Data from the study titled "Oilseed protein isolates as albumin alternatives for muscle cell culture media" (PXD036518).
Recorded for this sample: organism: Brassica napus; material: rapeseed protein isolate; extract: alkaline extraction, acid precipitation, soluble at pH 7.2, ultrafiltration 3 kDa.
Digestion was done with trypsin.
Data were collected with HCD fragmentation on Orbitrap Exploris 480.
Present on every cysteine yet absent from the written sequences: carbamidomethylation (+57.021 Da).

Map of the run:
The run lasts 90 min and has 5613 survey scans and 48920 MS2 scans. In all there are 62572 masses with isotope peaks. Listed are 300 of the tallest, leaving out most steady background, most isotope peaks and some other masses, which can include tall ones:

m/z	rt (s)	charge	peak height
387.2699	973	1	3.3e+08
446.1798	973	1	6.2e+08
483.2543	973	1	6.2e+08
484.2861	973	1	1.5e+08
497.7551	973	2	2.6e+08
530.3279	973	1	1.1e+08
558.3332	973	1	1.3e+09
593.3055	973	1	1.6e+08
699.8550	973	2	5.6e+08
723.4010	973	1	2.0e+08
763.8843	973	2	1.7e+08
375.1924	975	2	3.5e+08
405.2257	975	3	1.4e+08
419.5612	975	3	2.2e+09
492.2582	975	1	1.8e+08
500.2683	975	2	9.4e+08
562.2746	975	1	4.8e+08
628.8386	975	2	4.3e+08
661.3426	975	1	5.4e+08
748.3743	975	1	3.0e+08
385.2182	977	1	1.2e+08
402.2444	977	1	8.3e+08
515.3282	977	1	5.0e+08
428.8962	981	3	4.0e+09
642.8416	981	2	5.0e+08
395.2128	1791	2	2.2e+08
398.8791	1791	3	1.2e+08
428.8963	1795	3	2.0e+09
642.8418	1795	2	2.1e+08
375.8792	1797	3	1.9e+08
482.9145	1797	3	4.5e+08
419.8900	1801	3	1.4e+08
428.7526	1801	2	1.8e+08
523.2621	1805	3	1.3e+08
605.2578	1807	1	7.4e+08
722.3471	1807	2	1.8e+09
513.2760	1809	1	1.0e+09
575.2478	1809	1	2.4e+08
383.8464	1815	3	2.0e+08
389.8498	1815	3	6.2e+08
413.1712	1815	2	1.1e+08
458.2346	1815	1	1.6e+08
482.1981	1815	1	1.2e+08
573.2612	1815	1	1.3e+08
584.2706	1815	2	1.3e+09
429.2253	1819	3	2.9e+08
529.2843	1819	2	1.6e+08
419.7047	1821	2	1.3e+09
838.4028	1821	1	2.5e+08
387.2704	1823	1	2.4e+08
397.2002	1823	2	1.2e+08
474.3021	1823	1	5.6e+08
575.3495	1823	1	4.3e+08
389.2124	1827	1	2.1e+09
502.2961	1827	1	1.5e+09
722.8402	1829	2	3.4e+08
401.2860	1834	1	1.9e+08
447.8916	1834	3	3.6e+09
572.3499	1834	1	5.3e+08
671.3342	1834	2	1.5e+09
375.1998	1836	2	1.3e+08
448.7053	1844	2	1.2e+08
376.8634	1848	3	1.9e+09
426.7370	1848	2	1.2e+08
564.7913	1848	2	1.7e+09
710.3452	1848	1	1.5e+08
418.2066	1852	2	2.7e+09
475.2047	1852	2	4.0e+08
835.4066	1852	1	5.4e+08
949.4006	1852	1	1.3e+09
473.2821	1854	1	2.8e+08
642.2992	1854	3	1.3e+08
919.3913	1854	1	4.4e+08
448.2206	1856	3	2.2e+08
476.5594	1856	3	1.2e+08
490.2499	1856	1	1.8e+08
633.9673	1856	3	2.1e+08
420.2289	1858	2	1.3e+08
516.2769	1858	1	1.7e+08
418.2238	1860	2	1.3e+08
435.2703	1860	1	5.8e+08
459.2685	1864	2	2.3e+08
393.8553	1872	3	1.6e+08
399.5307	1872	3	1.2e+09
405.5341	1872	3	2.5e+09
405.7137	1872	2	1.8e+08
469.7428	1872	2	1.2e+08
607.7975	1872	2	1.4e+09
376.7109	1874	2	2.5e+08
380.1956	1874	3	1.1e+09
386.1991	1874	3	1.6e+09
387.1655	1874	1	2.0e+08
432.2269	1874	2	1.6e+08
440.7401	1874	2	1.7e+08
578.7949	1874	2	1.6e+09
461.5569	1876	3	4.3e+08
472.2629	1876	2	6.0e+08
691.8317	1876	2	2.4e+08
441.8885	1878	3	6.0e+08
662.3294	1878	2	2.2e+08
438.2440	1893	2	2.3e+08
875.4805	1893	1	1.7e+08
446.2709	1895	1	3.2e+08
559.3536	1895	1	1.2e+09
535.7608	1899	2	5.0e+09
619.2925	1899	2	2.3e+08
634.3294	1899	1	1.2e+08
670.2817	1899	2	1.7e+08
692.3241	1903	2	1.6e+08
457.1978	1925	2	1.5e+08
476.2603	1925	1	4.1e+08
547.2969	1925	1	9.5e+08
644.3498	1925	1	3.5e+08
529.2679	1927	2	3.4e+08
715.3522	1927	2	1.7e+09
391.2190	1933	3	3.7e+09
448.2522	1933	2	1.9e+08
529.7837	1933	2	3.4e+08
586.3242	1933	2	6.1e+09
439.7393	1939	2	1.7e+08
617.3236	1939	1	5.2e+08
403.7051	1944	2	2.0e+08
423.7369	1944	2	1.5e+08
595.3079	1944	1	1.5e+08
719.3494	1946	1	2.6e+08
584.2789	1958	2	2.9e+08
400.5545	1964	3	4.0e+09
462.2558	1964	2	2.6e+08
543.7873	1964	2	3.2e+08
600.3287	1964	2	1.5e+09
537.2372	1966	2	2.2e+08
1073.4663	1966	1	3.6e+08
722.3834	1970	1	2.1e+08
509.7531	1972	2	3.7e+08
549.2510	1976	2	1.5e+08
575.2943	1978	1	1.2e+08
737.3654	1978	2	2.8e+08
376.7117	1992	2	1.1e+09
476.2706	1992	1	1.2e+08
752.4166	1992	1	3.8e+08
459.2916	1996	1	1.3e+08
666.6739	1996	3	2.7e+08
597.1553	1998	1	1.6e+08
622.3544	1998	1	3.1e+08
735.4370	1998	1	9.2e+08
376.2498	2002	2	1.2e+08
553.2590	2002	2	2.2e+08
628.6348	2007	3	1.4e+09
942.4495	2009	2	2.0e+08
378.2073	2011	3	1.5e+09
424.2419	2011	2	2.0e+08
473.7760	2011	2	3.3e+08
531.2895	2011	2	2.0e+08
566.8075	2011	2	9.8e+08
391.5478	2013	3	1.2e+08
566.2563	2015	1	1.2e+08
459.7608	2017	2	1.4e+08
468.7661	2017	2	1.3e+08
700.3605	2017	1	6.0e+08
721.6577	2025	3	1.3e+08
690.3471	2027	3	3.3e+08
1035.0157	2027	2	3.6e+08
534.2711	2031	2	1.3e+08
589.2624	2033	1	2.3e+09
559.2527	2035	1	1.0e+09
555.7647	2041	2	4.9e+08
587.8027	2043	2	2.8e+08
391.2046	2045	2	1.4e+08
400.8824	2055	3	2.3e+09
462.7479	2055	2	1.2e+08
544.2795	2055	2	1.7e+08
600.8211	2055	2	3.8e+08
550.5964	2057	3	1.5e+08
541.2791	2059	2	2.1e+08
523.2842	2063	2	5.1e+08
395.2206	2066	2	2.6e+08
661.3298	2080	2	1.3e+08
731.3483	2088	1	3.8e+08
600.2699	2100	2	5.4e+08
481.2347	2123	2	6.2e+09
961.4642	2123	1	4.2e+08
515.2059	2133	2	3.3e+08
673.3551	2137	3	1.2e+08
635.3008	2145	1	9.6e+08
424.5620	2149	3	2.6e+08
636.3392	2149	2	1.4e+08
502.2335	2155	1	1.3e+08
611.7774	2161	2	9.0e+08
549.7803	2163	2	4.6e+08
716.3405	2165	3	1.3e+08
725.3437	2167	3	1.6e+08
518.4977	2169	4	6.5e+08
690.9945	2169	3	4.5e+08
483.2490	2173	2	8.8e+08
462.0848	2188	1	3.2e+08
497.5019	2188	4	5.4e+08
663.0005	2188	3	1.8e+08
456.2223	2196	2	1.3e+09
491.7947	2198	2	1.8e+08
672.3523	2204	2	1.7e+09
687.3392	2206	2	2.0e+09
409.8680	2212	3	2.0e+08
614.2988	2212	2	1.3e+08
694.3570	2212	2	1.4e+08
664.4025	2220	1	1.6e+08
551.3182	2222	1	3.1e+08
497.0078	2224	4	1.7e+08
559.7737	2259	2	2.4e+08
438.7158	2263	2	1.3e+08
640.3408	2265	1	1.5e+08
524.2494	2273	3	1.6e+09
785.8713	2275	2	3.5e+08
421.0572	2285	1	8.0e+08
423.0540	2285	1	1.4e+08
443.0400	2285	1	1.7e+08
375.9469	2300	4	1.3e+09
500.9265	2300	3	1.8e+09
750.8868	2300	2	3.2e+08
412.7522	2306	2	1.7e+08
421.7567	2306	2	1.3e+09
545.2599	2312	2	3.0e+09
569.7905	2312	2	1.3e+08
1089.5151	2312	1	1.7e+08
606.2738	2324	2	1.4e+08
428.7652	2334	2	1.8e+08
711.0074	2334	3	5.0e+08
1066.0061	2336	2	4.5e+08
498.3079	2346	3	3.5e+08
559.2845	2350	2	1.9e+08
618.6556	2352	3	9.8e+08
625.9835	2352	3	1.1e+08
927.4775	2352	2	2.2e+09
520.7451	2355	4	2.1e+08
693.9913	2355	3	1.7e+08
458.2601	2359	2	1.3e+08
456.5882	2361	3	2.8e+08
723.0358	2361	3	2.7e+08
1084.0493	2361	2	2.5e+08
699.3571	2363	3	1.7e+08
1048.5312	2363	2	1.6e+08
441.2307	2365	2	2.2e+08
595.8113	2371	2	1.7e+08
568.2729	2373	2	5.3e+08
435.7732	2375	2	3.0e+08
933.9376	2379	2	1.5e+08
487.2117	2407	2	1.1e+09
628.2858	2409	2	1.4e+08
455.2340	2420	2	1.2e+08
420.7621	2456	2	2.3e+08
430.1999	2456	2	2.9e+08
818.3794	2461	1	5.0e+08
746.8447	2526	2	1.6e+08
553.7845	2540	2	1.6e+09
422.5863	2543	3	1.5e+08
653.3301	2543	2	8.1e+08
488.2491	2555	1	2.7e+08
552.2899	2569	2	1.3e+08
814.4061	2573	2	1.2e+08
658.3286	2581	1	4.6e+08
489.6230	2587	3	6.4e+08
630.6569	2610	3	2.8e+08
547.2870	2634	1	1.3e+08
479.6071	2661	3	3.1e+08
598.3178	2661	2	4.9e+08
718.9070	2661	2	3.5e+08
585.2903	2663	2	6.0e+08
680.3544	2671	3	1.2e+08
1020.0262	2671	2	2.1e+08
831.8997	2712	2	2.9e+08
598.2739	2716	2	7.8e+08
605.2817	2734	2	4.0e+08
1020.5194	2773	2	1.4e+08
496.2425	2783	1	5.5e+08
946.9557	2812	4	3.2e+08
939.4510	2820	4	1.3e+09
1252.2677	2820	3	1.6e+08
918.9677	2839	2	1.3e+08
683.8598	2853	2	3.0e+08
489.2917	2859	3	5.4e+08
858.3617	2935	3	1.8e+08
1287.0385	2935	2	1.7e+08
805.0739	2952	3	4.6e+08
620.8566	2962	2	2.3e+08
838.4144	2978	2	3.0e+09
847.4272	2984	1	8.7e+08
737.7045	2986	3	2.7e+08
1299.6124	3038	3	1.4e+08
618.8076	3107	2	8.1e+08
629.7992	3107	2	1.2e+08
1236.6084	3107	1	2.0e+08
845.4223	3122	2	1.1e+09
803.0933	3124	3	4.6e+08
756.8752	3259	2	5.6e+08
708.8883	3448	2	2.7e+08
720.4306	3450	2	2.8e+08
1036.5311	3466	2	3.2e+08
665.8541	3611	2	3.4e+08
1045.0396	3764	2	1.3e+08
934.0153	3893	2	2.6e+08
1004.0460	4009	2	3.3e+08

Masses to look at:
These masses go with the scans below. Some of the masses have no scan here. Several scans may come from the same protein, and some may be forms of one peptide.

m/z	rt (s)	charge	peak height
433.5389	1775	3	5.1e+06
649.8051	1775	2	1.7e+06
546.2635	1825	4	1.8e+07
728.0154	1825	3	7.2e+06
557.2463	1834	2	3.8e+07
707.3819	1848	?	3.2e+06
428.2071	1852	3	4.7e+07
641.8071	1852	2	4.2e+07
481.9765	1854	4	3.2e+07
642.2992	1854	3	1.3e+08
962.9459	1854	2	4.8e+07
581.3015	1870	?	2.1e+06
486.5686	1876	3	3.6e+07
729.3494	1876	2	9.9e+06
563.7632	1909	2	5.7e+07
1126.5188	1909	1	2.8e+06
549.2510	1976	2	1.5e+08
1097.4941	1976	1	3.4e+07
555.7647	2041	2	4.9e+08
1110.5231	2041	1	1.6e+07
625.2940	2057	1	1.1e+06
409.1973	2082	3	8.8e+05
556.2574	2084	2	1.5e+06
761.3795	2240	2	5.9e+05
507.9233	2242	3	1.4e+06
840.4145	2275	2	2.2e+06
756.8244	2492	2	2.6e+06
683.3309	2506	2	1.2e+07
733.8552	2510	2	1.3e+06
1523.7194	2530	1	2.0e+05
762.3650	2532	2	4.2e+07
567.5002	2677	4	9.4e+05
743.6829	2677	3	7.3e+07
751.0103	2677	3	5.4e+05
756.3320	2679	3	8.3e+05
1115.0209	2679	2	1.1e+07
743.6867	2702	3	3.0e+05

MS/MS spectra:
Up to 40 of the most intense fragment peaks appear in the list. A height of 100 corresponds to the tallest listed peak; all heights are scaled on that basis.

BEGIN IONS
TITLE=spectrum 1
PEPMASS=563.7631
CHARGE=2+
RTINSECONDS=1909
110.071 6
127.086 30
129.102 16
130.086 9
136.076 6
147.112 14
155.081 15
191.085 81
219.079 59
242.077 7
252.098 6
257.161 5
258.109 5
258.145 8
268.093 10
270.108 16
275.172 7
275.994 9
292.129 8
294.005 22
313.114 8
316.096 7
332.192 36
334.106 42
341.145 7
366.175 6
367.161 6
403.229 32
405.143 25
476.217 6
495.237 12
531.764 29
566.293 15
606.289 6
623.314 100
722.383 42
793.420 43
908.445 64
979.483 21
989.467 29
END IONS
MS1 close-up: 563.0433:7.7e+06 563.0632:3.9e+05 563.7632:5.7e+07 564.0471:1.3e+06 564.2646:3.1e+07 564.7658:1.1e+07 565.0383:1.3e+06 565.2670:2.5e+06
Proposed peptides:
1) M[+15.9949]ADAVGYAGQK (99%)
Fragment assignments: 129.102 y1-H2O, 130.086 y1-NH3, 136.076 Y immonium, 147.112 y1, 155.081 b2-CH4SO, 191.085 a2, 219.079 b2, 257.161 y2-H2O, 258.109 int ADA, 258.145 y2-NH3, 270.108 b3-CH4SO, 275.172 y2, 292.129 int GYA, 316.096 b3-H2O, 332.192 y3, 334.106 b3, 341.145 b4-CH4SO, 403.229 y4, 405.143 b4, 531.764 parent-CH4SO++, 566.293 y5, 606.289 y6-NH3, 623.314 y6, 722.383 y7, 793.420 y8, 908.445 y9, 979.483 y10

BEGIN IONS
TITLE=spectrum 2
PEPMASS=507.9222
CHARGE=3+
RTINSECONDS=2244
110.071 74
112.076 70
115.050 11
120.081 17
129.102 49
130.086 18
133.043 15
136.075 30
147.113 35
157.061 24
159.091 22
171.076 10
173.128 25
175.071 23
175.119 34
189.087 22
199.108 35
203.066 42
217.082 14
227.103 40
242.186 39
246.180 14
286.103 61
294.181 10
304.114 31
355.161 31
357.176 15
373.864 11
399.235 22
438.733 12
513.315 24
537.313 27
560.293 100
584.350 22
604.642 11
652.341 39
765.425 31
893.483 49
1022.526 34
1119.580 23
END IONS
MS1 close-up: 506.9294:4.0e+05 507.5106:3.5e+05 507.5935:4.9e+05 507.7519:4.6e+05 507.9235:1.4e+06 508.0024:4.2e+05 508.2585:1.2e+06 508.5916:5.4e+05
Proposed peptides:
1) SDTVPEQLDYAKR (99%)
Fragment assignments: 136.075 Y immonium, 175.071 a2, 175.119 y1, 189.087 int DT-CO, 199.108 int PE-CO, 203.066 b2, 217.082 int DT, 227.103 int PE, 286.103 b3-H2O, 304.114 b3, 355.161 int PEQ, 357.176 int QLD, 438.733 y7-NH3++, 537.313 y4, 560.293 y9++, 652.341 y5, 765.425 y6, 893.483 y7, 1022.526 y8, 1119.580 y9

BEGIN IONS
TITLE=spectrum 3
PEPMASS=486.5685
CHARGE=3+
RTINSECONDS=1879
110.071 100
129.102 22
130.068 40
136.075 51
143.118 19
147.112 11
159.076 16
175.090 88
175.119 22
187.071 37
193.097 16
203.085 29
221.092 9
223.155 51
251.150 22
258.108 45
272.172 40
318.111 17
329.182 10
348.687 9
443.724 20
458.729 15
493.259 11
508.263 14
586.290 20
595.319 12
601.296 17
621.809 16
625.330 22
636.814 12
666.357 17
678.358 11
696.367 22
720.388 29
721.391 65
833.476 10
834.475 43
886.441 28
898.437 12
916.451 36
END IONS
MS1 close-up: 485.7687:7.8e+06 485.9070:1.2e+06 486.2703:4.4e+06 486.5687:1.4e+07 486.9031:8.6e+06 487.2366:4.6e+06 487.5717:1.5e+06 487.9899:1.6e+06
Proposed peptides: no confident match

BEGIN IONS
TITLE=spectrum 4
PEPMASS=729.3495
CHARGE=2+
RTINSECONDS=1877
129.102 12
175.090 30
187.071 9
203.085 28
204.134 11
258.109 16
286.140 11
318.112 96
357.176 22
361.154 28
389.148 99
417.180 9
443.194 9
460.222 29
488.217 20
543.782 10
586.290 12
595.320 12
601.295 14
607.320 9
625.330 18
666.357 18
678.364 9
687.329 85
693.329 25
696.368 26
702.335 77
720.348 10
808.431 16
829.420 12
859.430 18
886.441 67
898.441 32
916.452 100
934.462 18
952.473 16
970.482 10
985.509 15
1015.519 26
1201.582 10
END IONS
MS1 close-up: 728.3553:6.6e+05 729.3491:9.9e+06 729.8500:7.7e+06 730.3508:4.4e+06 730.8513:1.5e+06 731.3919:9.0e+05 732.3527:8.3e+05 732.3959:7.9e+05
Proposed peptides:
1) MADAVGYAGQK[+162.0528]GK (35%)
Fragment assignments: 129.102 y1-H2O, 175.090 a2, 203.085 b2, 204.134 y2, 258.109 int ADA, 286.140 int DAV, 318.112 b3, 357.176 int ADAV, 361.154 a4, 389.148 b4, 460.222 a5, 488.217 b5, 720.348 parent-H2O++, 970.482 y8

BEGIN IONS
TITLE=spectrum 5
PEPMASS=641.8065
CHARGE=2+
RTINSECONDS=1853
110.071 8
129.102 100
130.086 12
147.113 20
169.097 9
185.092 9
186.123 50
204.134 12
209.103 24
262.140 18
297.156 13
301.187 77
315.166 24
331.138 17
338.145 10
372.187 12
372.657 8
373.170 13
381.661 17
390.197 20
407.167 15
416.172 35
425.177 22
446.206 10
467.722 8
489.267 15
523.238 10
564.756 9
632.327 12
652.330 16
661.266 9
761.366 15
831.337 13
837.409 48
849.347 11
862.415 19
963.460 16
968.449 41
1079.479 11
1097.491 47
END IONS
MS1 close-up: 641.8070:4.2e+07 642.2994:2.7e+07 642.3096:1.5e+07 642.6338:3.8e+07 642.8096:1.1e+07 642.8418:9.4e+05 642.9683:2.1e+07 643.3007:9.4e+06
Proposed peptides:
1) GKEMGQYVQDK (99%)
Fragment assignments: 129.102 y1-H2O, 130.086 y1-NH3, 147.113 y1, 169.097 b2-NH3, 186.123 b2, 262.140 y2, 297.156 b3-H2O, 315.166 b3, 372.187 y3-H2O, 373.170 y3-NH3, 390.197 y3, 446.206 b4, 489.267 y4, 652.330 y5, 837.409 y7, 968.449 y8, 1079.479 y9-H2O, 1097.491 y9
Probably co-isolated: AHEAHDTSLTTETTEPGK (3+), giving 204.134 y2, 209.103 b2, 301.187 y3, 338.145 b3, 632.327 y6, 661.266 b6, 761.366 y7, 849.347 b8, 862.415 y8, 963.460 y9

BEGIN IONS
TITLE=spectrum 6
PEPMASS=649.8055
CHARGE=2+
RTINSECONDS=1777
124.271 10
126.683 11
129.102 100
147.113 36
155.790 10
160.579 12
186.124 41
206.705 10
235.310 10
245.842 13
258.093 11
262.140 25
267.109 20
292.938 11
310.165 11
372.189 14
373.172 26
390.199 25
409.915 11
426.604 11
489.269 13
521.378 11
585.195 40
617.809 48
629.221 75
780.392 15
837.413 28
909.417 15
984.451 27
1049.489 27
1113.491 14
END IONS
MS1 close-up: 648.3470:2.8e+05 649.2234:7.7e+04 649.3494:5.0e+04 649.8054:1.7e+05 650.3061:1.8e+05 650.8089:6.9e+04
Compared with scan 5, the neutral mass is about 16.00 Da heavier. Shared peaks include scan 5's b2, y1, y2, y3, y4 and y7. Shifted by that mass: that scan's y8 to 984.451, y9 to 1113.491.
Proposed peptides:
1) GKEM[+15.9949]GQYVQDK (99%)
Fragment assignments: 129.102 y1-H2O, 147.113 y1, 186.124 b2, 262.140 y2, 372.189 y3-H2O, 373.172 y3-NH3, 390.199 y3, 489.269 y4, 617.809 parent-CH4SO++, 780.392 y6, 837.413 y7, 909.417 b8, 984.451 y8, 1049.489 y9-CH4SO, 1113.491 y9

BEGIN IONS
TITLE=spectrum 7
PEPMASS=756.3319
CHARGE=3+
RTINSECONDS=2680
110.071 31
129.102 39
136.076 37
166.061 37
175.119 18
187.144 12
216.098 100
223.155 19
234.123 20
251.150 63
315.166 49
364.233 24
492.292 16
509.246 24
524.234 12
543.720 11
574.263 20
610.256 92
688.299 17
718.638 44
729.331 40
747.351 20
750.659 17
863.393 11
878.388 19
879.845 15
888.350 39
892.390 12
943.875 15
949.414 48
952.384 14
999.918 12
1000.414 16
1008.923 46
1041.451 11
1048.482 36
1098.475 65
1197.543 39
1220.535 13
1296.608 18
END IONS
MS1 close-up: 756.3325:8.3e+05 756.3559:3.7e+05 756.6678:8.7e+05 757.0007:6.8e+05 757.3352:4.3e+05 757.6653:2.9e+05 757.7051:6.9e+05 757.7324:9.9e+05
Proposed peptides:
1) IHLQPQYEGDVGYGYGYGGR and a calcium ion in place of two protons (+37.947 Da), position not fixed by the fragments (90%)
Fragment assignments: 110.071 H immonium, 136.076 Y immonium, 175.119 y1, 223.155 a2, 251.150 b2, 364.233 b3, 492.292 b4, 509.246 y5, 524.234 b8++, 610.256 b10++, 688.299 b12++, 718.638 y19+++, 729.331 y7, 750.659 parent-NH3+++, 879.845 y16-NH3++, 888.350 y16++, 892.390 y8, 943.875 y17-NH3++, 949.414 y9, 952.384 y17++, 999.918 y18-H2O++, 1000.414 y18-NH3++, 1008.923 y18++, 1048.482 y10, 1220.535 y12

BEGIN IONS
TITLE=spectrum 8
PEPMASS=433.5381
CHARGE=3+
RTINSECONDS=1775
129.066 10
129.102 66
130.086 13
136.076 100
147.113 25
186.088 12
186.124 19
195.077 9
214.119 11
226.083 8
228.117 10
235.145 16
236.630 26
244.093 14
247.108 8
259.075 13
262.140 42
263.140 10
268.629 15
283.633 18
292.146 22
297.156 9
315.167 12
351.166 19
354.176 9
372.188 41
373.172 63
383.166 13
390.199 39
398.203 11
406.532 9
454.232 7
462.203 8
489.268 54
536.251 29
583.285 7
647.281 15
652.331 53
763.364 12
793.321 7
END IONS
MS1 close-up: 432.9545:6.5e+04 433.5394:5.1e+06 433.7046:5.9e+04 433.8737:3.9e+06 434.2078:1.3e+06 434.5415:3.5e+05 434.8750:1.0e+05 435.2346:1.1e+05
The same neutral mass as scan 6, at another charge and at about the same time. The peaks in common include that scan's b2, y1, y2, y3 and y4.
Proposed peptides:
1) GKEM[+15.9949]GQYVQDK (99%)
Fragment assignments: 129.102 y1-H2O, 130.086 y1-NH3, 136.076 Y immonium, 147.113 y1, 186.088 int GQ, 186.124 b2, 235.145 int YV-CO, 244.093 int QD, 262.140 y2, 263.140 int YV, 297.156 b3-H2O, 315.167 b3, 372.188 y3-H2O, 373.172 y3-NH3, 390.199 y3, 398.203 b4-CH4SO, 462.203 b4, 489.268 y4, 583.285 b6-CH4SO, 647.281 b6, 652.331 y5, 763.364 y6-NH3, 793.321 b7-NH3

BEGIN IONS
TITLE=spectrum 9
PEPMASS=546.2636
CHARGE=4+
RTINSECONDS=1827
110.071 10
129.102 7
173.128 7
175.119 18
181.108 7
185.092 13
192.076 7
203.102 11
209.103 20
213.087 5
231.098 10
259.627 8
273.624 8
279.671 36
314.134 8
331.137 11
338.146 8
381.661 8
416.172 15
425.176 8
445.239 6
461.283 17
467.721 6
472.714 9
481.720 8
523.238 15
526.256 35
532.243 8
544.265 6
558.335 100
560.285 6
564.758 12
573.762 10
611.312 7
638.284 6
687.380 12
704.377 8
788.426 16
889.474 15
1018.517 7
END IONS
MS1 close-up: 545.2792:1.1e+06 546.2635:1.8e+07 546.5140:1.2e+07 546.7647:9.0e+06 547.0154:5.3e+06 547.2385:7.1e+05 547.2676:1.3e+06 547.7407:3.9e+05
Proposed peptides:
1) AHEAHDTSLTTETTEPGKTR (99%)
Fragment assignments: 110.071 H immonium, 175.119 y1, 181.108 a2, 185.092 int TT-H2O, 203.102 int TT, 209.103 b2, 213.087 int TE-H2O, 231.098 int TE, 273.624 b5++, 279.671 y5++, 331.137 b6++, 338.146 b3, 381.661 b7++, 416.172 b8-H2O++, 425.176 b8++, 445.239 y8++, 461.283 y4, 472.714 b9-H2O++, 481.720 b9++, 523.238 b10-H2O++, 532.243 b10++, 558.335 y5, 560.285 y10++, 573.762 b11-H2O++, 638.284 b12-H2O++, 687.380 y6, 788.426 y7, 889.474 y8, 1018.517 y9

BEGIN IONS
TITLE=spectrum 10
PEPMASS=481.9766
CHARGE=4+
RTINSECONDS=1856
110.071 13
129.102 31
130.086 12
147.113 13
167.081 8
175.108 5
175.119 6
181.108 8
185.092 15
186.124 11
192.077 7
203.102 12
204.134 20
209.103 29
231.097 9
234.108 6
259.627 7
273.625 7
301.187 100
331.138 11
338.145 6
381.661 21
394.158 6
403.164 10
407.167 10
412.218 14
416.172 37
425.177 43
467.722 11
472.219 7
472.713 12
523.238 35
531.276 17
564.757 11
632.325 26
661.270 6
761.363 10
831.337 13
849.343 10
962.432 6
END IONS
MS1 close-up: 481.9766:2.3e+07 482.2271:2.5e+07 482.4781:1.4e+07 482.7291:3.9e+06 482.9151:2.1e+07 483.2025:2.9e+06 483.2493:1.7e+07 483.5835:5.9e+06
Compared with scan 9, the neutral mass is about 257.15 Da lighter. The peaks in common include scan 9's b2, b3, b5++, b6++, b7++ and b8++. Shifted by that mass: scan 9's y4 to 204.134 (y2 here), y5 to 301.187 (y3 here), y7 to 531.276 (y5 here), y8 to 632.325 (y6 here), y9 to 761.363 (y7 here).
Proposed peptides:
1) AHEAHDTSLTTETTEPGK (99%)
Fragment assignments: 110.071 H immonium, 129.102 y1-H2O, 130.086 y1-NH3, 147.113 y1, 175.108 int TT-CO, 181.108 a2, 185.092 int TT-H2O, 186.124 y2-H2O, 203.102 int TT, 204.134 y2, 209.103 b2, 231.097 int TE, 273.625 b5++, 301.187 y3, 331.138 b6++, 338.145 b3, 381.661 b7++, 412.218 y4-H2O, 416.172 b8-H2O++, 425.177 b8++, 472.713 b9-H2O++, 523.238 b10-H2O++, 531.276 y5, 632.325 y6, 661.270 b6, 761.363 y7, 831.337 b8-H2O, 849.343 b8, 962.432 b9

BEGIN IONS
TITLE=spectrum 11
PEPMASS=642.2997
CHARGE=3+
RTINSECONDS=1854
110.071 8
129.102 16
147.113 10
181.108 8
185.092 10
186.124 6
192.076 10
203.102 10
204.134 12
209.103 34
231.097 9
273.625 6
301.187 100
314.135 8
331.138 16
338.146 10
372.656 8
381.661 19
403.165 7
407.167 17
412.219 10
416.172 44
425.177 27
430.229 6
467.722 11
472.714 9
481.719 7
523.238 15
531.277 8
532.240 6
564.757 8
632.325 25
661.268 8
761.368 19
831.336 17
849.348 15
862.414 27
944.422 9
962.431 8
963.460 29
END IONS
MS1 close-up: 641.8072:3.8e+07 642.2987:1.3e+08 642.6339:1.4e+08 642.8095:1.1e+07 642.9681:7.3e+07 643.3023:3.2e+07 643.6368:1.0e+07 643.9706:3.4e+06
Same neutral mass as scan 10, at another charge and at about the same time. The peaks in common include that scan's b8++, b9, y1, y2, y3, y5, y6 and y7.
Proposed peptides:
1) AHEAHDTSLTTETTEPGK (99%)
Fragment assignments: 110.071 H immonium, 129.102 y1-H2O, 147.113 y1, 181.108 a2, 185.092 int TT-H2O, 186.124 y2-H2O, 203.102 int TT, 204.134 y2, 209.103 b2, 231.097 int TE, 273.625 b5++, 301.187 y3, 331.138 b6++, 338.146 b3, 372.656 b7-H2O++, 381.661 b7++, 412.219 y4-H2O, 416.172 b8-H2O++, 425.177 b8++, 430.229 y4, 472.714 b9-H2O++, 481.719 b9++, 523.238 b10-H2O++, 531.277 y5, 532.240 b10++, 632.325 y6, 661.268 b6, 761.368 y7, 831.336 b8-H2O, 849.348 b8, 862.414 y8, 944.422 b9-H2O, 962.431 b9, 963.460 y9

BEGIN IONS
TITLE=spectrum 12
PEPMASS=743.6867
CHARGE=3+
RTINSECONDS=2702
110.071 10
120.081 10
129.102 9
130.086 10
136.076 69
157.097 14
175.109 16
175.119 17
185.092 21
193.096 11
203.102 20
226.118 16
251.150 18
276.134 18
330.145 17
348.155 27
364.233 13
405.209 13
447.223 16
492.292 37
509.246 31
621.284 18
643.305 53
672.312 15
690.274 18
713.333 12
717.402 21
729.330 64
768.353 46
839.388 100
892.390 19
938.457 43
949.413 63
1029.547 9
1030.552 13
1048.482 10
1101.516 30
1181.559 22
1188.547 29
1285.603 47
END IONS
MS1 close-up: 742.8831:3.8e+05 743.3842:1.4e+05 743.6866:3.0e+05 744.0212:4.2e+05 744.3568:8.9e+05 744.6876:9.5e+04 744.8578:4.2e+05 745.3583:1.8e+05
Relative to scan 7, this peptide measures about 37.94 Da lighter. The peaks in common include that scan's b3, b4, y1, y5, y7, y8, y9 and y10.
Proposed peptides:
1) IHLQPQYEGDVGYGYGYGGR (99%)
Fragment assignments: 110.071 H immonium, 136.076 Y immonium, 175.119 y1, 251.150 b2, 364.233 b3, 492.292 b4, 509.246 y5, 672.312 y6, 690.274 int PQYEGD, 717.402 b6, 729.330 y7, 892.390 y8, 949.413 y9, 1048.482 y10, 1181.559 b10

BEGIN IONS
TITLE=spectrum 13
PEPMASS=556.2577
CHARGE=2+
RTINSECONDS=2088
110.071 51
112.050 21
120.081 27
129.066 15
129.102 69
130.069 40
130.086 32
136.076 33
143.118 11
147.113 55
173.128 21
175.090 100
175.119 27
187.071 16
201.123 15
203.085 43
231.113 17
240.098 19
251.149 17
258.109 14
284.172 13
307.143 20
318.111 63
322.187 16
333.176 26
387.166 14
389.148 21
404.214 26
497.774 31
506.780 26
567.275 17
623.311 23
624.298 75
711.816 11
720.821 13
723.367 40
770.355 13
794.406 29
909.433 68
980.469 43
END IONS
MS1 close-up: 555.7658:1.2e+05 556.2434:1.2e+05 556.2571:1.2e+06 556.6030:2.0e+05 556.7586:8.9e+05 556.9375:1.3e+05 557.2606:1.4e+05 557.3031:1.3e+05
Proposed peptides:
1) MADAVGYAGQ[+0.9840]K (98%)
Fragment assignments: 129.066 int AG, 129.102 y1-H2O, 130.086 y1-NH3, 136.076 Y immonium, 147.113 y1, 175.090 a2, 187.071 int AD, 203.085 b2, 258.109 int ADA, 318.111 b3, 333.176 y3, 389.148 b4, 404.214 y4, 567.275 y5, 624.298 y6, 723.367 y7, 794.406 y8, 909.433 y9, 980.469 y10

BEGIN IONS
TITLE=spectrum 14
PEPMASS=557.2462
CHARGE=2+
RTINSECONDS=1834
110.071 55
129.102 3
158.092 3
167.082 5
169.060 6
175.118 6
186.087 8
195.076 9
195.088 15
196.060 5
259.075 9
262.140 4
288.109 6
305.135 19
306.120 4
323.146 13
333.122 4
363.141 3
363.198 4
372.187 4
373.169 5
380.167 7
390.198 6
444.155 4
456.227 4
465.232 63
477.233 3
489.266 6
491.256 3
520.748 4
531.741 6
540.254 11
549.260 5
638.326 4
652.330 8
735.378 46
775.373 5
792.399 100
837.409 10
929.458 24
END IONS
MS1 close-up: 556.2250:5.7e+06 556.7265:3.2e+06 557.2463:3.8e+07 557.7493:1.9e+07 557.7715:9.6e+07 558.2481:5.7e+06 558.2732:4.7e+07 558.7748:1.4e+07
Compared with scan 8, this peptide measures about 185.11 Da lighter. Shared peaks include scan 8's y2, y3, y4 and y5.
Proposed peptides:
1) EM[+15.9949]GQYVQDK (90%)
Fragment assignments: 129.102 y1-H2O, 259.075 b2-H2O, 262.140 y2, 372.187 y3-H2O, 373.169 y3-NH3, 390.198 y3, 444.155 b4-H2O, 489.266 y4, 652.330 y5, 837.409 y7

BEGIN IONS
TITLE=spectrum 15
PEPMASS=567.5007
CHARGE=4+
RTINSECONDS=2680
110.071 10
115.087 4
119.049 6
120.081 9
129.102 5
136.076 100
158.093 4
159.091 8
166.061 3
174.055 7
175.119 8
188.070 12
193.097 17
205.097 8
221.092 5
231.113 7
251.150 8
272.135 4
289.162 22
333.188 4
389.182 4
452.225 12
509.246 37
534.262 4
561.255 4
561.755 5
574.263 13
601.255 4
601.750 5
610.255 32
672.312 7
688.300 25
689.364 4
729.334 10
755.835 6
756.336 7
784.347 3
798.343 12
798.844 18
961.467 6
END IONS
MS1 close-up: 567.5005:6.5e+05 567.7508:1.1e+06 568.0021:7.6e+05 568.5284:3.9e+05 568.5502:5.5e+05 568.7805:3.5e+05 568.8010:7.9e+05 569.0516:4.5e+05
Proposed peptides:
1) IHLQPQYEGDVGYGYGYGGR plus a calcium ion in place of two protons (+37.947 Da), site not determined (40%)
Fragment assignments: 110.071 H immonium, 136.076 Y immonium, 158.093 y1-NH3, 175.119 y1, 193.097 int GY-CO, 221.092 int GY, 251.150 b2, 272.135 y3-NH3, 289.162 y3, 389.182 int PQY, 452.225 y4, 509.246 y5, 601.255 b10-H2O++, 610.255 b10++, 672.312 y6, 688.300 b12++, 729.334 y7, 756.336 parent+++, 798.343 b14++, 798.844 b14++ 13C

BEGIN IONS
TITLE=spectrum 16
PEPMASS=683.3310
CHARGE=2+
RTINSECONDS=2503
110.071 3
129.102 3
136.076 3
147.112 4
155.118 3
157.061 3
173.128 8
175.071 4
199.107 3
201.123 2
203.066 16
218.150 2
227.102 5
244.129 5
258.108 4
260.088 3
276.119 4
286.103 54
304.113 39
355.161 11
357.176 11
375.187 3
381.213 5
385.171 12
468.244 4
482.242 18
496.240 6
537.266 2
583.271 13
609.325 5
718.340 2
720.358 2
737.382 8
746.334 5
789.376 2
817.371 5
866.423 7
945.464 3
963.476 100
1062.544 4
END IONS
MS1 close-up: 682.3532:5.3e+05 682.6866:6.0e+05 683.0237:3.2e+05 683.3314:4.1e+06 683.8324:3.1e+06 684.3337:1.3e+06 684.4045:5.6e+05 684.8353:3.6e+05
Against scan 2, the neutral mass is about 156.10 Da lighter. Recurring here: that scan's b2 and b3. Shifted by that mass: scan 2's y4 to 381.213 (y3 here), y5 to 496.240 (y4 here), y6 to 609.325 (y5 here), y7 to 737.382 (y6 here), y8 to 866.423 (y7 here).
Proposed peptides:
1) SDTVPEQLDYAK (99%)
Fragment assignments: 129.102 y1-H2O, 136.076 Y immonium, 147.112 y1, 175.071 a2, 199.107 int PE-CO, 201.123 y2-NH3, 203.066 b2, 218.150 y2, 227.102 int PE, 258.108 int EQ, 276.119 a3, 286.103 b3-H2O, 304.113 b3, 355.161 int PEQ, 357.176 int QLD, 381.213 y3, 385.171 b4-H2O, 468.244 int PEQL, 482.242 y8++, 496.240 y4, 583.271 int PEQLD, 609.325 y5, 720.358 y6-NH3, 737.382 y6, 746.334 int PEQLDY, 866.423 y7, 945.464 y8-H2O, 963.476 y8, 1062.544 y9

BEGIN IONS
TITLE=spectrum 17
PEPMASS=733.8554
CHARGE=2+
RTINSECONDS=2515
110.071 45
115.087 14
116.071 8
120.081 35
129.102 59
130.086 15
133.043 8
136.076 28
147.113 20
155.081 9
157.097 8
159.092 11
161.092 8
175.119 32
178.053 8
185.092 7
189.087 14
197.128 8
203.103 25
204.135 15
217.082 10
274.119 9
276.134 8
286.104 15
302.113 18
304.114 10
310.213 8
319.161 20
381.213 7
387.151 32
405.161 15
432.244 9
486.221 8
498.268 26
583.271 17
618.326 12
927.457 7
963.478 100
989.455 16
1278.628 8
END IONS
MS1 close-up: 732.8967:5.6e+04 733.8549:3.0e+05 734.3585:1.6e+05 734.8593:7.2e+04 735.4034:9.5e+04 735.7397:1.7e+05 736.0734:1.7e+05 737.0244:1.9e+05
Relative to scan 16, this peptide measures about 101.05 Da heavier. Shared peaks include that scan's y1, y3 and y8. Shifted by that mass: scan 16's b2 to 304.114 (b3 here), b3 to 405.161 (b4 here).
Proposed peptides:
1) TSDTVPEQLDYAK (99%)
Fragment assignments: 129.102 y1-H2O, 130.086 y1-NH3, 136.076 Y immonium, 147.113 y1, 161.092 a2, 189.087 b2, 197.128 int VP, 217.082 int DT, 286.104 b3-H2O, 304.114 b3, 381.213 y3, 387.151 b4-H2O, 405.161 b4, 486.221 b5-H2O, 583.271 b6-H2O, 963.478 y8, 1278.628 y11

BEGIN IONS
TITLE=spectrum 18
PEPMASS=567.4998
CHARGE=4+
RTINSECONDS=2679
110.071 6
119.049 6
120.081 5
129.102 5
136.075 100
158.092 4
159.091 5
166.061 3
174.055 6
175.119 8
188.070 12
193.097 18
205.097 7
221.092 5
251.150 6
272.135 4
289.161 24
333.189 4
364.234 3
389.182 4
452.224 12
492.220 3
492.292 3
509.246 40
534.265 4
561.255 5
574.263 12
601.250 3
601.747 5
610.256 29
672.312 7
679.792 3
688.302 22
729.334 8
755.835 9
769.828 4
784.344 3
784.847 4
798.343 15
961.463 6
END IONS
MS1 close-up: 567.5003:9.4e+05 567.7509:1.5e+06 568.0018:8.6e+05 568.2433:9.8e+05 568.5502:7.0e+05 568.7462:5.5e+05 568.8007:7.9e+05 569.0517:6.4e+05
The same neutral mass as scan 7, at another charge and at about the same time. Shared peaks include that scan's b2, b3, b4, b10++, b12++, y1, y5 and y7.
Proposed peptides:
1) IHLQPQYEGDVGYGYGYGGR and a calcium ion in place of two protons (+37.947 Da), position not fixed by the fragments (90%)
Fragment assignments: 110.071 H immonium, 136.075 Y immonium, 158.092 y1-NH3, 175.119 y1, 193.097 int GY-CO, 221.092 int GY, 251.150 b2, 272.135 y3-NH3, 289.161 y3, 364.234 b3, 389.182 int PQY, 452.224 y4, 492.220 y5-NH3, 492.292 b4, 509.246 y5, 601.250 b10-H2O++, 601.747 b10-NH3++, 610.256 b10++, 672.312 y6, 679.792 b12-NH3++, 688.302 b12++, 729.334 y7, 769.828 b13++, 798.343 b14++

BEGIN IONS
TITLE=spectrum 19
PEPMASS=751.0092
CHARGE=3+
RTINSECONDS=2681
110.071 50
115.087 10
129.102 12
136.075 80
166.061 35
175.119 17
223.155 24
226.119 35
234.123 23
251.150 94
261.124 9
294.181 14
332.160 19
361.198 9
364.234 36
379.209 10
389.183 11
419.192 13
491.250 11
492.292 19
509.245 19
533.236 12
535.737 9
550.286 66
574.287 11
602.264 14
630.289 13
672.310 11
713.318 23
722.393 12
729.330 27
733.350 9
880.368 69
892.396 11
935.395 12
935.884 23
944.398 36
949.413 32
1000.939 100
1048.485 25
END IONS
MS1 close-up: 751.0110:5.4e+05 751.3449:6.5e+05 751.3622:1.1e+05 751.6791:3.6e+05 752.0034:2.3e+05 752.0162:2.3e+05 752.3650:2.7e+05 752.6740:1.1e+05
Compared with scan 12, this peptide measures about 21.97 Da heavier. Recurring here: scan 12's b4, y1, y5, y6, y7, y8, y9 and y10.
Proposed peptides:
1) IHLQPQYEGDVGYGYGYGGR plus a sodium ion in place of a proton (+21.982 Da), site not determined (90%)
Fragment assignments: 110.071 H immonium, 136.075 Y immonium, 175.119 y1, 223.155 a2, 226.119 int QP, 251.150 b2, 364.234 b3, 379.209 int HLQ, 389.183 int PQY, 492.292 b4, 509.245 y5, 672.310 y6, 713.318 y19+++, 729.330 y7, 880.368 y16++, 892.396 y8, 935.395 y17-H2O++, 935.884 y17-NH3++, 944.398 y17++, 949.413 y9, 1000.939 y18++, 1048.485 y10

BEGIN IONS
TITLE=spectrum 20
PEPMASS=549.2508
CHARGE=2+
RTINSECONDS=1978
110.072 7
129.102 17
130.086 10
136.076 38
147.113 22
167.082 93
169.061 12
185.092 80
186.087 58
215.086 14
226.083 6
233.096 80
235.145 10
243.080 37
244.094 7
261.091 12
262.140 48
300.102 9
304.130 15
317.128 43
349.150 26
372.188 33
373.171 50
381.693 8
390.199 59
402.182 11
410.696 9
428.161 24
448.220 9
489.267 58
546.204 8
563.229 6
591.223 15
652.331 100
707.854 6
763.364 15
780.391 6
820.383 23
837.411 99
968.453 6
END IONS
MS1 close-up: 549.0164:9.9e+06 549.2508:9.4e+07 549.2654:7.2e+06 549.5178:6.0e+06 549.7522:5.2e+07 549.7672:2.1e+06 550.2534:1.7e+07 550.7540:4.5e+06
Against scan 14, the neutral mass is about 15.99 Da lighter. Shared peaks include scan 14's y2, y3, y4, y5 and y7.
Proposed peptides:
1) EMGQYVQDK (99%)
Fragment assignments: 129.102 y1-H2O, 130.086 y1-NH3, 136.076 Y immonium, 147.113 y1, 186.087 int GQ, 233.096 a2, 243.080 b2-H2O, 244.094 int QD, 261.091 b2, 262.140 y2, 300.102 b3-H2O, 317.128 int MGQ, 349.150 int GQY, 372.188 y3-H2O, 373.171 y3-NH3, 381.693 y6-H2O++, 390.199 y3, 410.696 y7-NH3++, 428.161 b4-H2O, 448.220 int GQYV, 489.267 y4, 591.223 b5-H2O, 652.331 y5, 763.364 y6-NH3, 780.391 y6, 820.383 y7-NH3, 837.411 y7, 968.453 y8

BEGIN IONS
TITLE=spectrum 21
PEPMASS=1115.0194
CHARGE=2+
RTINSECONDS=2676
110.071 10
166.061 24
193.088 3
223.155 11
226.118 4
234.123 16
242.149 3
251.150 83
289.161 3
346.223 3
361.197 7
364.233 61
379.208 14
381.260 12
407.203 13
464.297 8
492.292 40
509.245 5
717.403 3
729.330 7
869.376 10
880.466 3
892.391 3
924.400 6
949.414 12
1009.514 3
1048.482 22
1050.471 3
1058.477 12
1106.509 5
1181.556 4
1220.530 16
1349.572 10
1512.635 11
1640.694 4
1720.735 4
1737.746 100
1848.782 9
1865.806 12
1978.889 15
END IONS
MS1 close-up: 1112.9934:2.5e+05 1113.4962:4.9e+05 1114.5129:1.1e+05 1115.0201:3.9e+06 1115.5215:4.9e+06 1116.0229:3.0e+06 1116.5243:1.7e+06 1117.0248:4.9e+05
The same neutral mass as scan 12, in a different charge state and at about the same time. Recurring here: scan 12's b4, b6, b10, y5, y7, y8, y9 and y10.
Proposed peptides:
1) IHLQPQYEGDVGYGYGYGGR (99%)
Fragment assignments: 110.071 H immonium, 223.155 a2, 226.118 int QP, 242.149 int LQ, 251.150 b2, 289.161 y3, 346.223 b3-H2O, 364.233 b3, 379.208 int HLQ, 464.297 a4, 492.292 b4, 509.245 y5, 717.403 b6, 729.330 y7, 869.376 y16++, 880.466 b7, 892.391 y8, 924.400 y17-H2O++, 949.414 y9, 1009.514 b8, 1048.482 y10, 1058.477 y19++, 1106.509 parent-NH3++, 1181.556 b10, 1220.530 y12, 1349.572 y13, 1512.635 y14, 1640.694 y15, 1737.746 y16, 1848.782 y17-NH3, 1865.806 y17, 1978.889 y18

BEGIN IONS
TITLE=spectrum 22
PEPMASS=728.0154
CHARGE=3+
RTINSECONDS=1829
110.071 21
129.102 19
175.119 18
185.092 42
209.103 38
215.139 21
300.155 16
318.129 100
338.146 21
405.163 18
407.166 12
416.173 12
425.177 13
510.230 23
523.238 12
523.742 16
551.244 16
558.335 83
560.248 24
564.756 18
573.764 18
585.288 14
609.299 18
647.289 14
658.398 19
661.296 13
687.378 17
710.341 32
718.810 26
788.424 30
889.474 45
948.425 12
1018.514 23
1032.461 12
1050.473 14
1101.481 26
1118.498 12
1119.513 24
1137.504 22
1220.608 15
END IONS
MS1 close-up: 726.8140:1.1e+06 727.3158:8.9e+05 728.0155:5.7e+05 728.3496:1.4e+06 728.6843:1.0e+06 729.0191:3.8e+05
The same neutral mass as scan 9, in a different charge state and at about the same time. Recurring here: that scan's b3, b8++, y1, y5, y6, y7, y8 and y9.
Proposed peptides:
1) AHEAHDTSLTTETTEPGKTR (99%)
Fragment assignments: 110.071 H immonium, 175.119 y1, 209.103 b2, 215.139 int LT, 338.146 b3, 416.173 b8-H2O++, 425.177 b8++, 523.238 b10-H2O++, 558.335 y5, 573.764 b11-H2O++, 647.289 b12++, 687.378 y6, 788.424 y7, 889.474 y8, 1018.514 y9, 1220.608 y11

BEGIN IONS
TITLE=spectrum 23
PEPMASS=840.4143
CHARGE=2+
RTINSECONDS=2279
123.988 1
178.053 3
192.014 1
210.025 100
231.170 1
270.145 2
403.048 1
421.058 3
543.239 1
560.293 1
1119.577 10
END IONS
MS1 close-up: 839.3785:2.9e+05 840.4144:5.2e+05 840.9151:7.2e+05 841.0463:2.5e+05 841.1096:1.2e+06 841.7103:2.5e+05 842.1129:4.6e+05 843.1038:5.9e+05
Proposed peptides:
1) GTSDTVPEQLDYAKR (60%)
Fragment assignments: 543.239 b6-H2O, 560.293 y9++, 1119.577 y9

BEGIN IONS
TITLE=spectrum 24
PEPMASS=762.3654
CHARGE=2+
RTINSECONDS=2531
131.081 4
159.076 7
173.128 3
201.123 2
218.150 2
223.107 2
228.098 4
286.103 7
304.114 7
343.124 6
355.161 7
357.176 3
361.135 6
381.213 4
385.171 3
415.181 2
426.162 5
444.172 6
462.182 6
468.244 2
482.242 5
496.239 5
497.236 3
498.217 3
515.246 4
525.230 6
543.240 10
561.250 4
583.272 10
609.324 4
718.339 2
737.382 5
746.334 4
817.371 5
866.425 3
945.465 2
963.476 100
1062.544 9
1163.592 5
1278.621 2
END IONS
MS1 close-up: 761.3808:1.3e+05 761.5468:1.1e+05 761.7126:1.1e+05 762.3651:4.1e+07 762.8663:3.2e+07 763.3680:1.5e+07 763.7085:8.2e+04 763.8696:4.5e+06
Against scan 17, the neutral mass is about 57.02 Da heavier. The peaks in common include scan 17's y3, y8 and y11. Shifted by that mass: scan 17's b3 to 361.135 (b4 here), b4 to 462.182 (b5 here).
Proposed peptides:
1) GTSDTVPEQLDYAK (99%)
Fragment assignments: 131.081 a2, 159.076 b2, 201.123 y2-NH3, 218.150 y2, 228.098 b3-H2O, 286.103 int TSD-H2O, 304.114 int TSD, 343.124 b4-H2O, 355.161 int PEQ, 357.176 int QLD, 361.135 b4, 381.213 y3, 444.172 b5-H2O, 462.182 b5, 468.244 int PEQL, 482.242 y8++, 496.239 y4, 543.240 b6-H2O, 561.250 b6, 583.272 int PEQLD, 609.324 y5, 737.382 y6, 746.334 int PEQLDY, 866.425 y7, 945.465 y8-H2O, 963.476 y8, 1062.544 y9, 1163.592 y10, 1278.621 y11

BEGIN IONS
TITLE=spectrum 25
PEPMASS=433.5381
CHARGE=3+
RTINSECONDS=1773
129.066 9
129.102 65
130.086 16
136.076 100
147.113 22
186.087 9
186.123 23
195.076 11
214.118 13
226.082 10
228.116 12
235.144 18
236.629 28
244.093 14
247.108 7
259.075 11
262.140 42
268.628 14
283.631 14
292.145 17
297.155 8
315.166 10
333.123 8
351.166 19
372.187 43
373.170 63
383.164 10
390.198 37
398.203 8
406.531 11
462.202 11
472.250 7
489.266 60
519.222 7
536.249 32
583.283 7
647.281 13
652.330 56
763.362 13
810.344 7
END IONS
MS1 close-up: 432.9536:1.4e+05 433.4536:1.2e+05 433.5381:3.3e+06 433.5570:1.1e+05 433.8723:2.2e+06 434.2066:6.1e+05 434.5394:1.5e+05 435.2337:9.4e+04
Same precursor as scan 8 and at about the same time. Shared peaks include that scan's b3, b4, b6, y1, y2, y3, y4 and y5.
Proposed peptides:
1) GKEM[+15.9949]GQYVQDK (99%)
Fragment assignments: 129.102 y1-H2O, 130.086 y1-NH3, 136.076 Y immonium, 147.113 y1, 186.087 int GQ, 186.123 b2, 244.093 int QD, 262.140 y2, 297.155 b3-H2O, 315.166 b3, 333.123 int M[+15.9949]GQ, 372.187 y3-H2O, 373.170 y3-NH3, 390.198 y3, 398.203 b4-CH4SO, 462.202 b4, 489.266 y4, 519.222 b5, 583.283 b6-CH4SO, 647.281 b6, 652.330 y5, 763.362 y6-NH3, 810.344 b7

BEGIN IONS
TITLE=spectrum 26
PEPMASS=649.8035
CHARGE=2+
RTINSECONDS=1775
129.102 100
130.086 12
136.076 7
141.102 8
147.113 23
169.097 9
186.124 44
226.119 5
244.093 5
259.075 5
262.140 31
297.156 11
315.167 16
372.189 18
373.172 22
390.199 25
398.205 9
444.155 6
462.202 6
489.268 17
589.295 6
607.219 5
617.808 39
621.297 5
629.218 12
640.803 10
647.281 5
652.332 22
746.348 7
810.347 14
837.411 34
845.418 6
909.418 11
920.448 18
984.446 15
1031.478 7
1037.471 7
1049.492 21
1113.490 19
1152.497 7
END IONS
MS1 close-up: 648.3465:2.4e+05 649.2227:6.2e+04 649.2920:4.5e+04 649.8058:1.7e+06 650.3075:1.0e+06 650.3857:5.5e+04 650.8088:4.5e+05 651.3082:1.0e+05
Same neutral mass as scan 8, in a different charge state and at about the same time. The peaks in common include scan 8's b3, b4, b6, y1, y2, y3, y4 and y5.
Proposed peptides:
1) GKEM[+15.9949]GQYVQDK (99%)
Fragment assignments: 129.102 y1-H2O, 130.086 y1-NH3, 136.076 Y immonium, 147.113 y1, 169.097 b2-NH3, 186.124 b2, 244.093 int QD, 262.140 y2, 297.156 b3-H2O, 315.167 b3, 372.189 y3-H2O, 373.172 y3-NH3, 390.199 y3, 398.205 b4-CH4SO, 462.202 b4, 489.268 y4, 589.295 y10-CH4SO++, 617.808 parent-CH4SO++, 621.297 y10++, 640.803 parent-H2O++, 647.281 b6, 652.332 y5, 746.348 b7-CH4SO, 810.347 b7, 837.411 y7, 845.418 b8-CH4SO, 909.418 b8, 920.448 y8-CH4SO, 984.446 y8, 1037.471 b9, 1049.492 y9-CH4SO, 1113.490 y9, 1152.497 b10

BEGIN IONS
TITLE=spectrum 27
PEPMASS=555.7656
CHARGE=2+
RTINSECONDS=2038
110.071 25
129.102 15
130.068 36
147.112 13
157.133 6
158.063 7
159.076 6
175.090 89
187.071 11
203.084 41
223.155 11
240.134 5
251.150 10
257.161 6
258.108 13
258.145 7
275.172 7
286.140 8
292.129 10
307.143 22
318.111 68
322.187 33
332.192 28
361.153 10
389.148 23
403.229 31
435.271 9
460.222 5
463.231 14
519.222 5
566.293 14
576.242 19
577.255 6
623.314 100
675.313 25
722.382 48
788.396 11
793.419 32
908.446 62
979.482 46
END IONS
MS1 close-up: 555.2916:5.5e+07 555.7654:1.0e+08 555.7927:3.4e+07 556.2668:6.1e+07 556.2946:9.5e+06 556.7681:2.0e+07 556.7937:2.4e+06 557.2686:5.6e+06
Against scan 13, the neutral mass is about 0.98 Da lighter. The peaks in common include that scan's b2, b3, b4 and y1. Moved by the same mass: scan 13's y3 to 332.192, y4 to 403.229, y5 to 566.293, y6 to 623.314, y7 to 722.382.
Proposed peptides:
1) MADAVGYAGQK (99%)
Fragment assignments: 129.102 y1-H2O, 147.112 y1, 159.076 int AD-CO, 175.090 a2, 187.071 int AD, 203.084 b2, 257.161 y2-H2O, 258.108 int ADA, 258.145 y2-NH3, 275.172 y2, 286.140 int DAV, 292.129 int GYA, 318.111 b3, 332.192 y3, 361.153 a4, 389.148 b4, 403.229 y4, 566.293 y5, 623.314 y6, 722.382 y7, 793.419 y8, 908.446 y9, 979.482 y10
Probably co-isolated: ALHIVGPDCK (2+), giving 307.143 y2, 322.187 b3, 435.271 b4, 519.222 y4, 576.242 y5, 675.313 y6, 788.396 y7

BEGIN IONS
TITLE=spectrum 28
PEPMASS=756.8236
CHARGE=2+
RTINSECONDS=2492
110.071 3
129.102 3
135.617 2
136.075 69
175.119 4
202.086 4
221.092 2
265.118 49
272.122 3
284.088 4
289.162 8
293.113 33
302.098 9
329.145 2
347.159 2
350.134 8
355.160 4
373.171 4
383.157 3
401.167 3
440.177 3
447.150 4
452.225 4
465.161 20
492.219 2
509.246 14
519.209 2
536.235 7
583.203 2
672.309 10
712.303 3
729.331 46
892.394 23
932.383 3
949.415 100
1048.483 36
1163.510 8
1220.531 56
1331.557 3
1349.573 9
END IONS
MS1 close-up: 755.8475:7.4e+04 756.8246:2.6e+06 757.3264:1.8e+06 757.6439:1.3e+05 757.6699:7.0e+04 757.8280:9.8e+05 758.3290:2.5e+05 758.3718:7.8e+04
Compared with scan 21, this peptide measures about 716.39 Da lighter. Recurring here: that scan's y3, y5, y7, y8, y9, y10, y12 and y13. Moved by the same mass: that scan's b10 to 465.161 (b4 here).
Proposed peptides:
1) YEGDVGYGYGYGGR (99%)
Fragment assignments: 136.075 Y immonium, 175.119 y1, 221.092 int GY, 265.118 a2, 272.122 int GDV, 284.088 int EGD-H2O, 289.162 y3, 293.113 b2, 302.098 int EGD, 329.145 int GDVG, 350.134 b3, 401.167 int EGDV, 447.150 b4-H2O, 452.225 y4, 465.161 b4, 492.219 y5-NH3, 509.246 y5, 672.309 y6, 712.303 y7-NH3, 729.331 y7, 892.394 y8, 932.383 y9-NH3, 949.415 y9, 1048.483 y10, 1163.510 y11, 1220.531 y12, 1331.557 y13-H2O, 1349.573 y13

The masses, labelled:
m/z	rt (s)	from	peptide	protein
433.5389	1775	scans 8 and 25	GKEM[+15.9949]GQYVQDK	S2
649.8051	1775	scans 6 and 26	GKEM[+15.9949]GQYVQDK	S2
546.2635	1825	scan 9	AHEAHDTSLTTETTEPGKTR	S2
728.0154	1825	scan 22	AHEAHDTSLTTETTEPGKTR	S2
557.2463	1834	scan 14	EM[+15.9949]GQYVQDK	S2
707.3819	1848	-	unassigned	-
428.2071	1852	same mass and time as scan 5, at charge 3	GKEMGQYVQDK	S2
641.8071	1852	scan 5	GKEMGQYVQDK	S2
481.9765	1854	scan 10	AHEAHDTSLTTETTEPGK	S2
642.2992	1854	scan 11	AHEAHDTSLTTETTEPGK	S2
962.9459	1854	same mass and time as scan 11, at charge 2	AHEAHDTSLTTETTEPGK	S2
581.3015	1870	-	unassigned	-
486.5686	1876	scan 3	unassigned	-
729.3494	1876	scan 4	MADAVGYAGQK[+162.0528]GK (only a guess)	S2, if the peptide is right
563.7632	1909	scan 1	M[+15.9949]ADAVGYAGQK	S2
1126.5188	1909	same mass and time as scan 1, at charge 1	M[+15.9949]ADAVGYAGQK	S2
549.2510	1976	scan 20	EMGQYVQDK	S2
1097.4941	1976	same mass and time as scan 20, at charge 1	EMGQYVQDK	S2
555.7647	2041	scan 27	MADAVGYAGQK	S2
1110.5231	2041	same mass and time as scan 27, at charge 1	MADAVGYAGQK	S2
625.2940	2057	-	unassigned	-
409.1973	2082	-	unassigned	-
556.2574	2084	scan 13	MADAVGYAGQ[+0.9840]K	S2
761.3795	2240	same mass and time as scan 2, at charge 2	SDTVPEQLDYAKR	S2
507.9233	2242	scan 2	SDTVPEQLDYAKR	S2
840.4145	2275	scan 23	GTSDTVPEQLDYAKR (uncertain)	S2, if the peptide is right
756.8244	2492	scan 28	YEGDVGYGYGYGGR	S2
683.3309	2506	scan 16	SDTVPEQLDYAK	S2
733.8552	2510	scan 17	TSDTVPEQLDYAK	S2
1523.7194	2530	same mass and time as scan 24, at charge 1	GTSDTVPEQLDYAK	S2
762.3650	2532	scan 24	GTSDTVPEQLDYAK	S2
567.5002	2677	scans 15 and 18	IHLQPQYEGDVGYGYGYGGR with a calcium ion in place of two protons (+37.947 Da) (unlocalised)	S2
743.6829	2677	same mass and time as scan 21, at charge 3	IHLQPQYEGDVGYGYGYGGR	S2
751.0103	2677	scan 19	IHLQPQYEGDVGYGYGYGGR with a sodium ion in place of a proton (+21.982 Da); the site is not settled	S2
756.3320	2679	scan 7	IHLQPQYEGDVGYGYGYGGR with a calcium ion in place of two protons (+37.947 Da) (unlocalised)	S2
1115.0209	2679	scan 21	IHLQPQYEGDVGYGYGYGGR	S2
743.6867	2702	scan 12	IHLQPQYEGDVGYGYGYGGR	S2

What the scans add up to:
- Scans 1, 2, 5, 6, 7, 8, 9, 10, 11, 12, 13, 14, 16, 17, 18, 19, 20, 21, 22, 24, 25, 26, 27 and 28: 11 peptides of Oleosin S2-2 (S2, C3S7F1). These scans cover residues 17-36, 128-142 and 144-185 of its 188 residues. Scans 4, 15 and 23 may belong here too.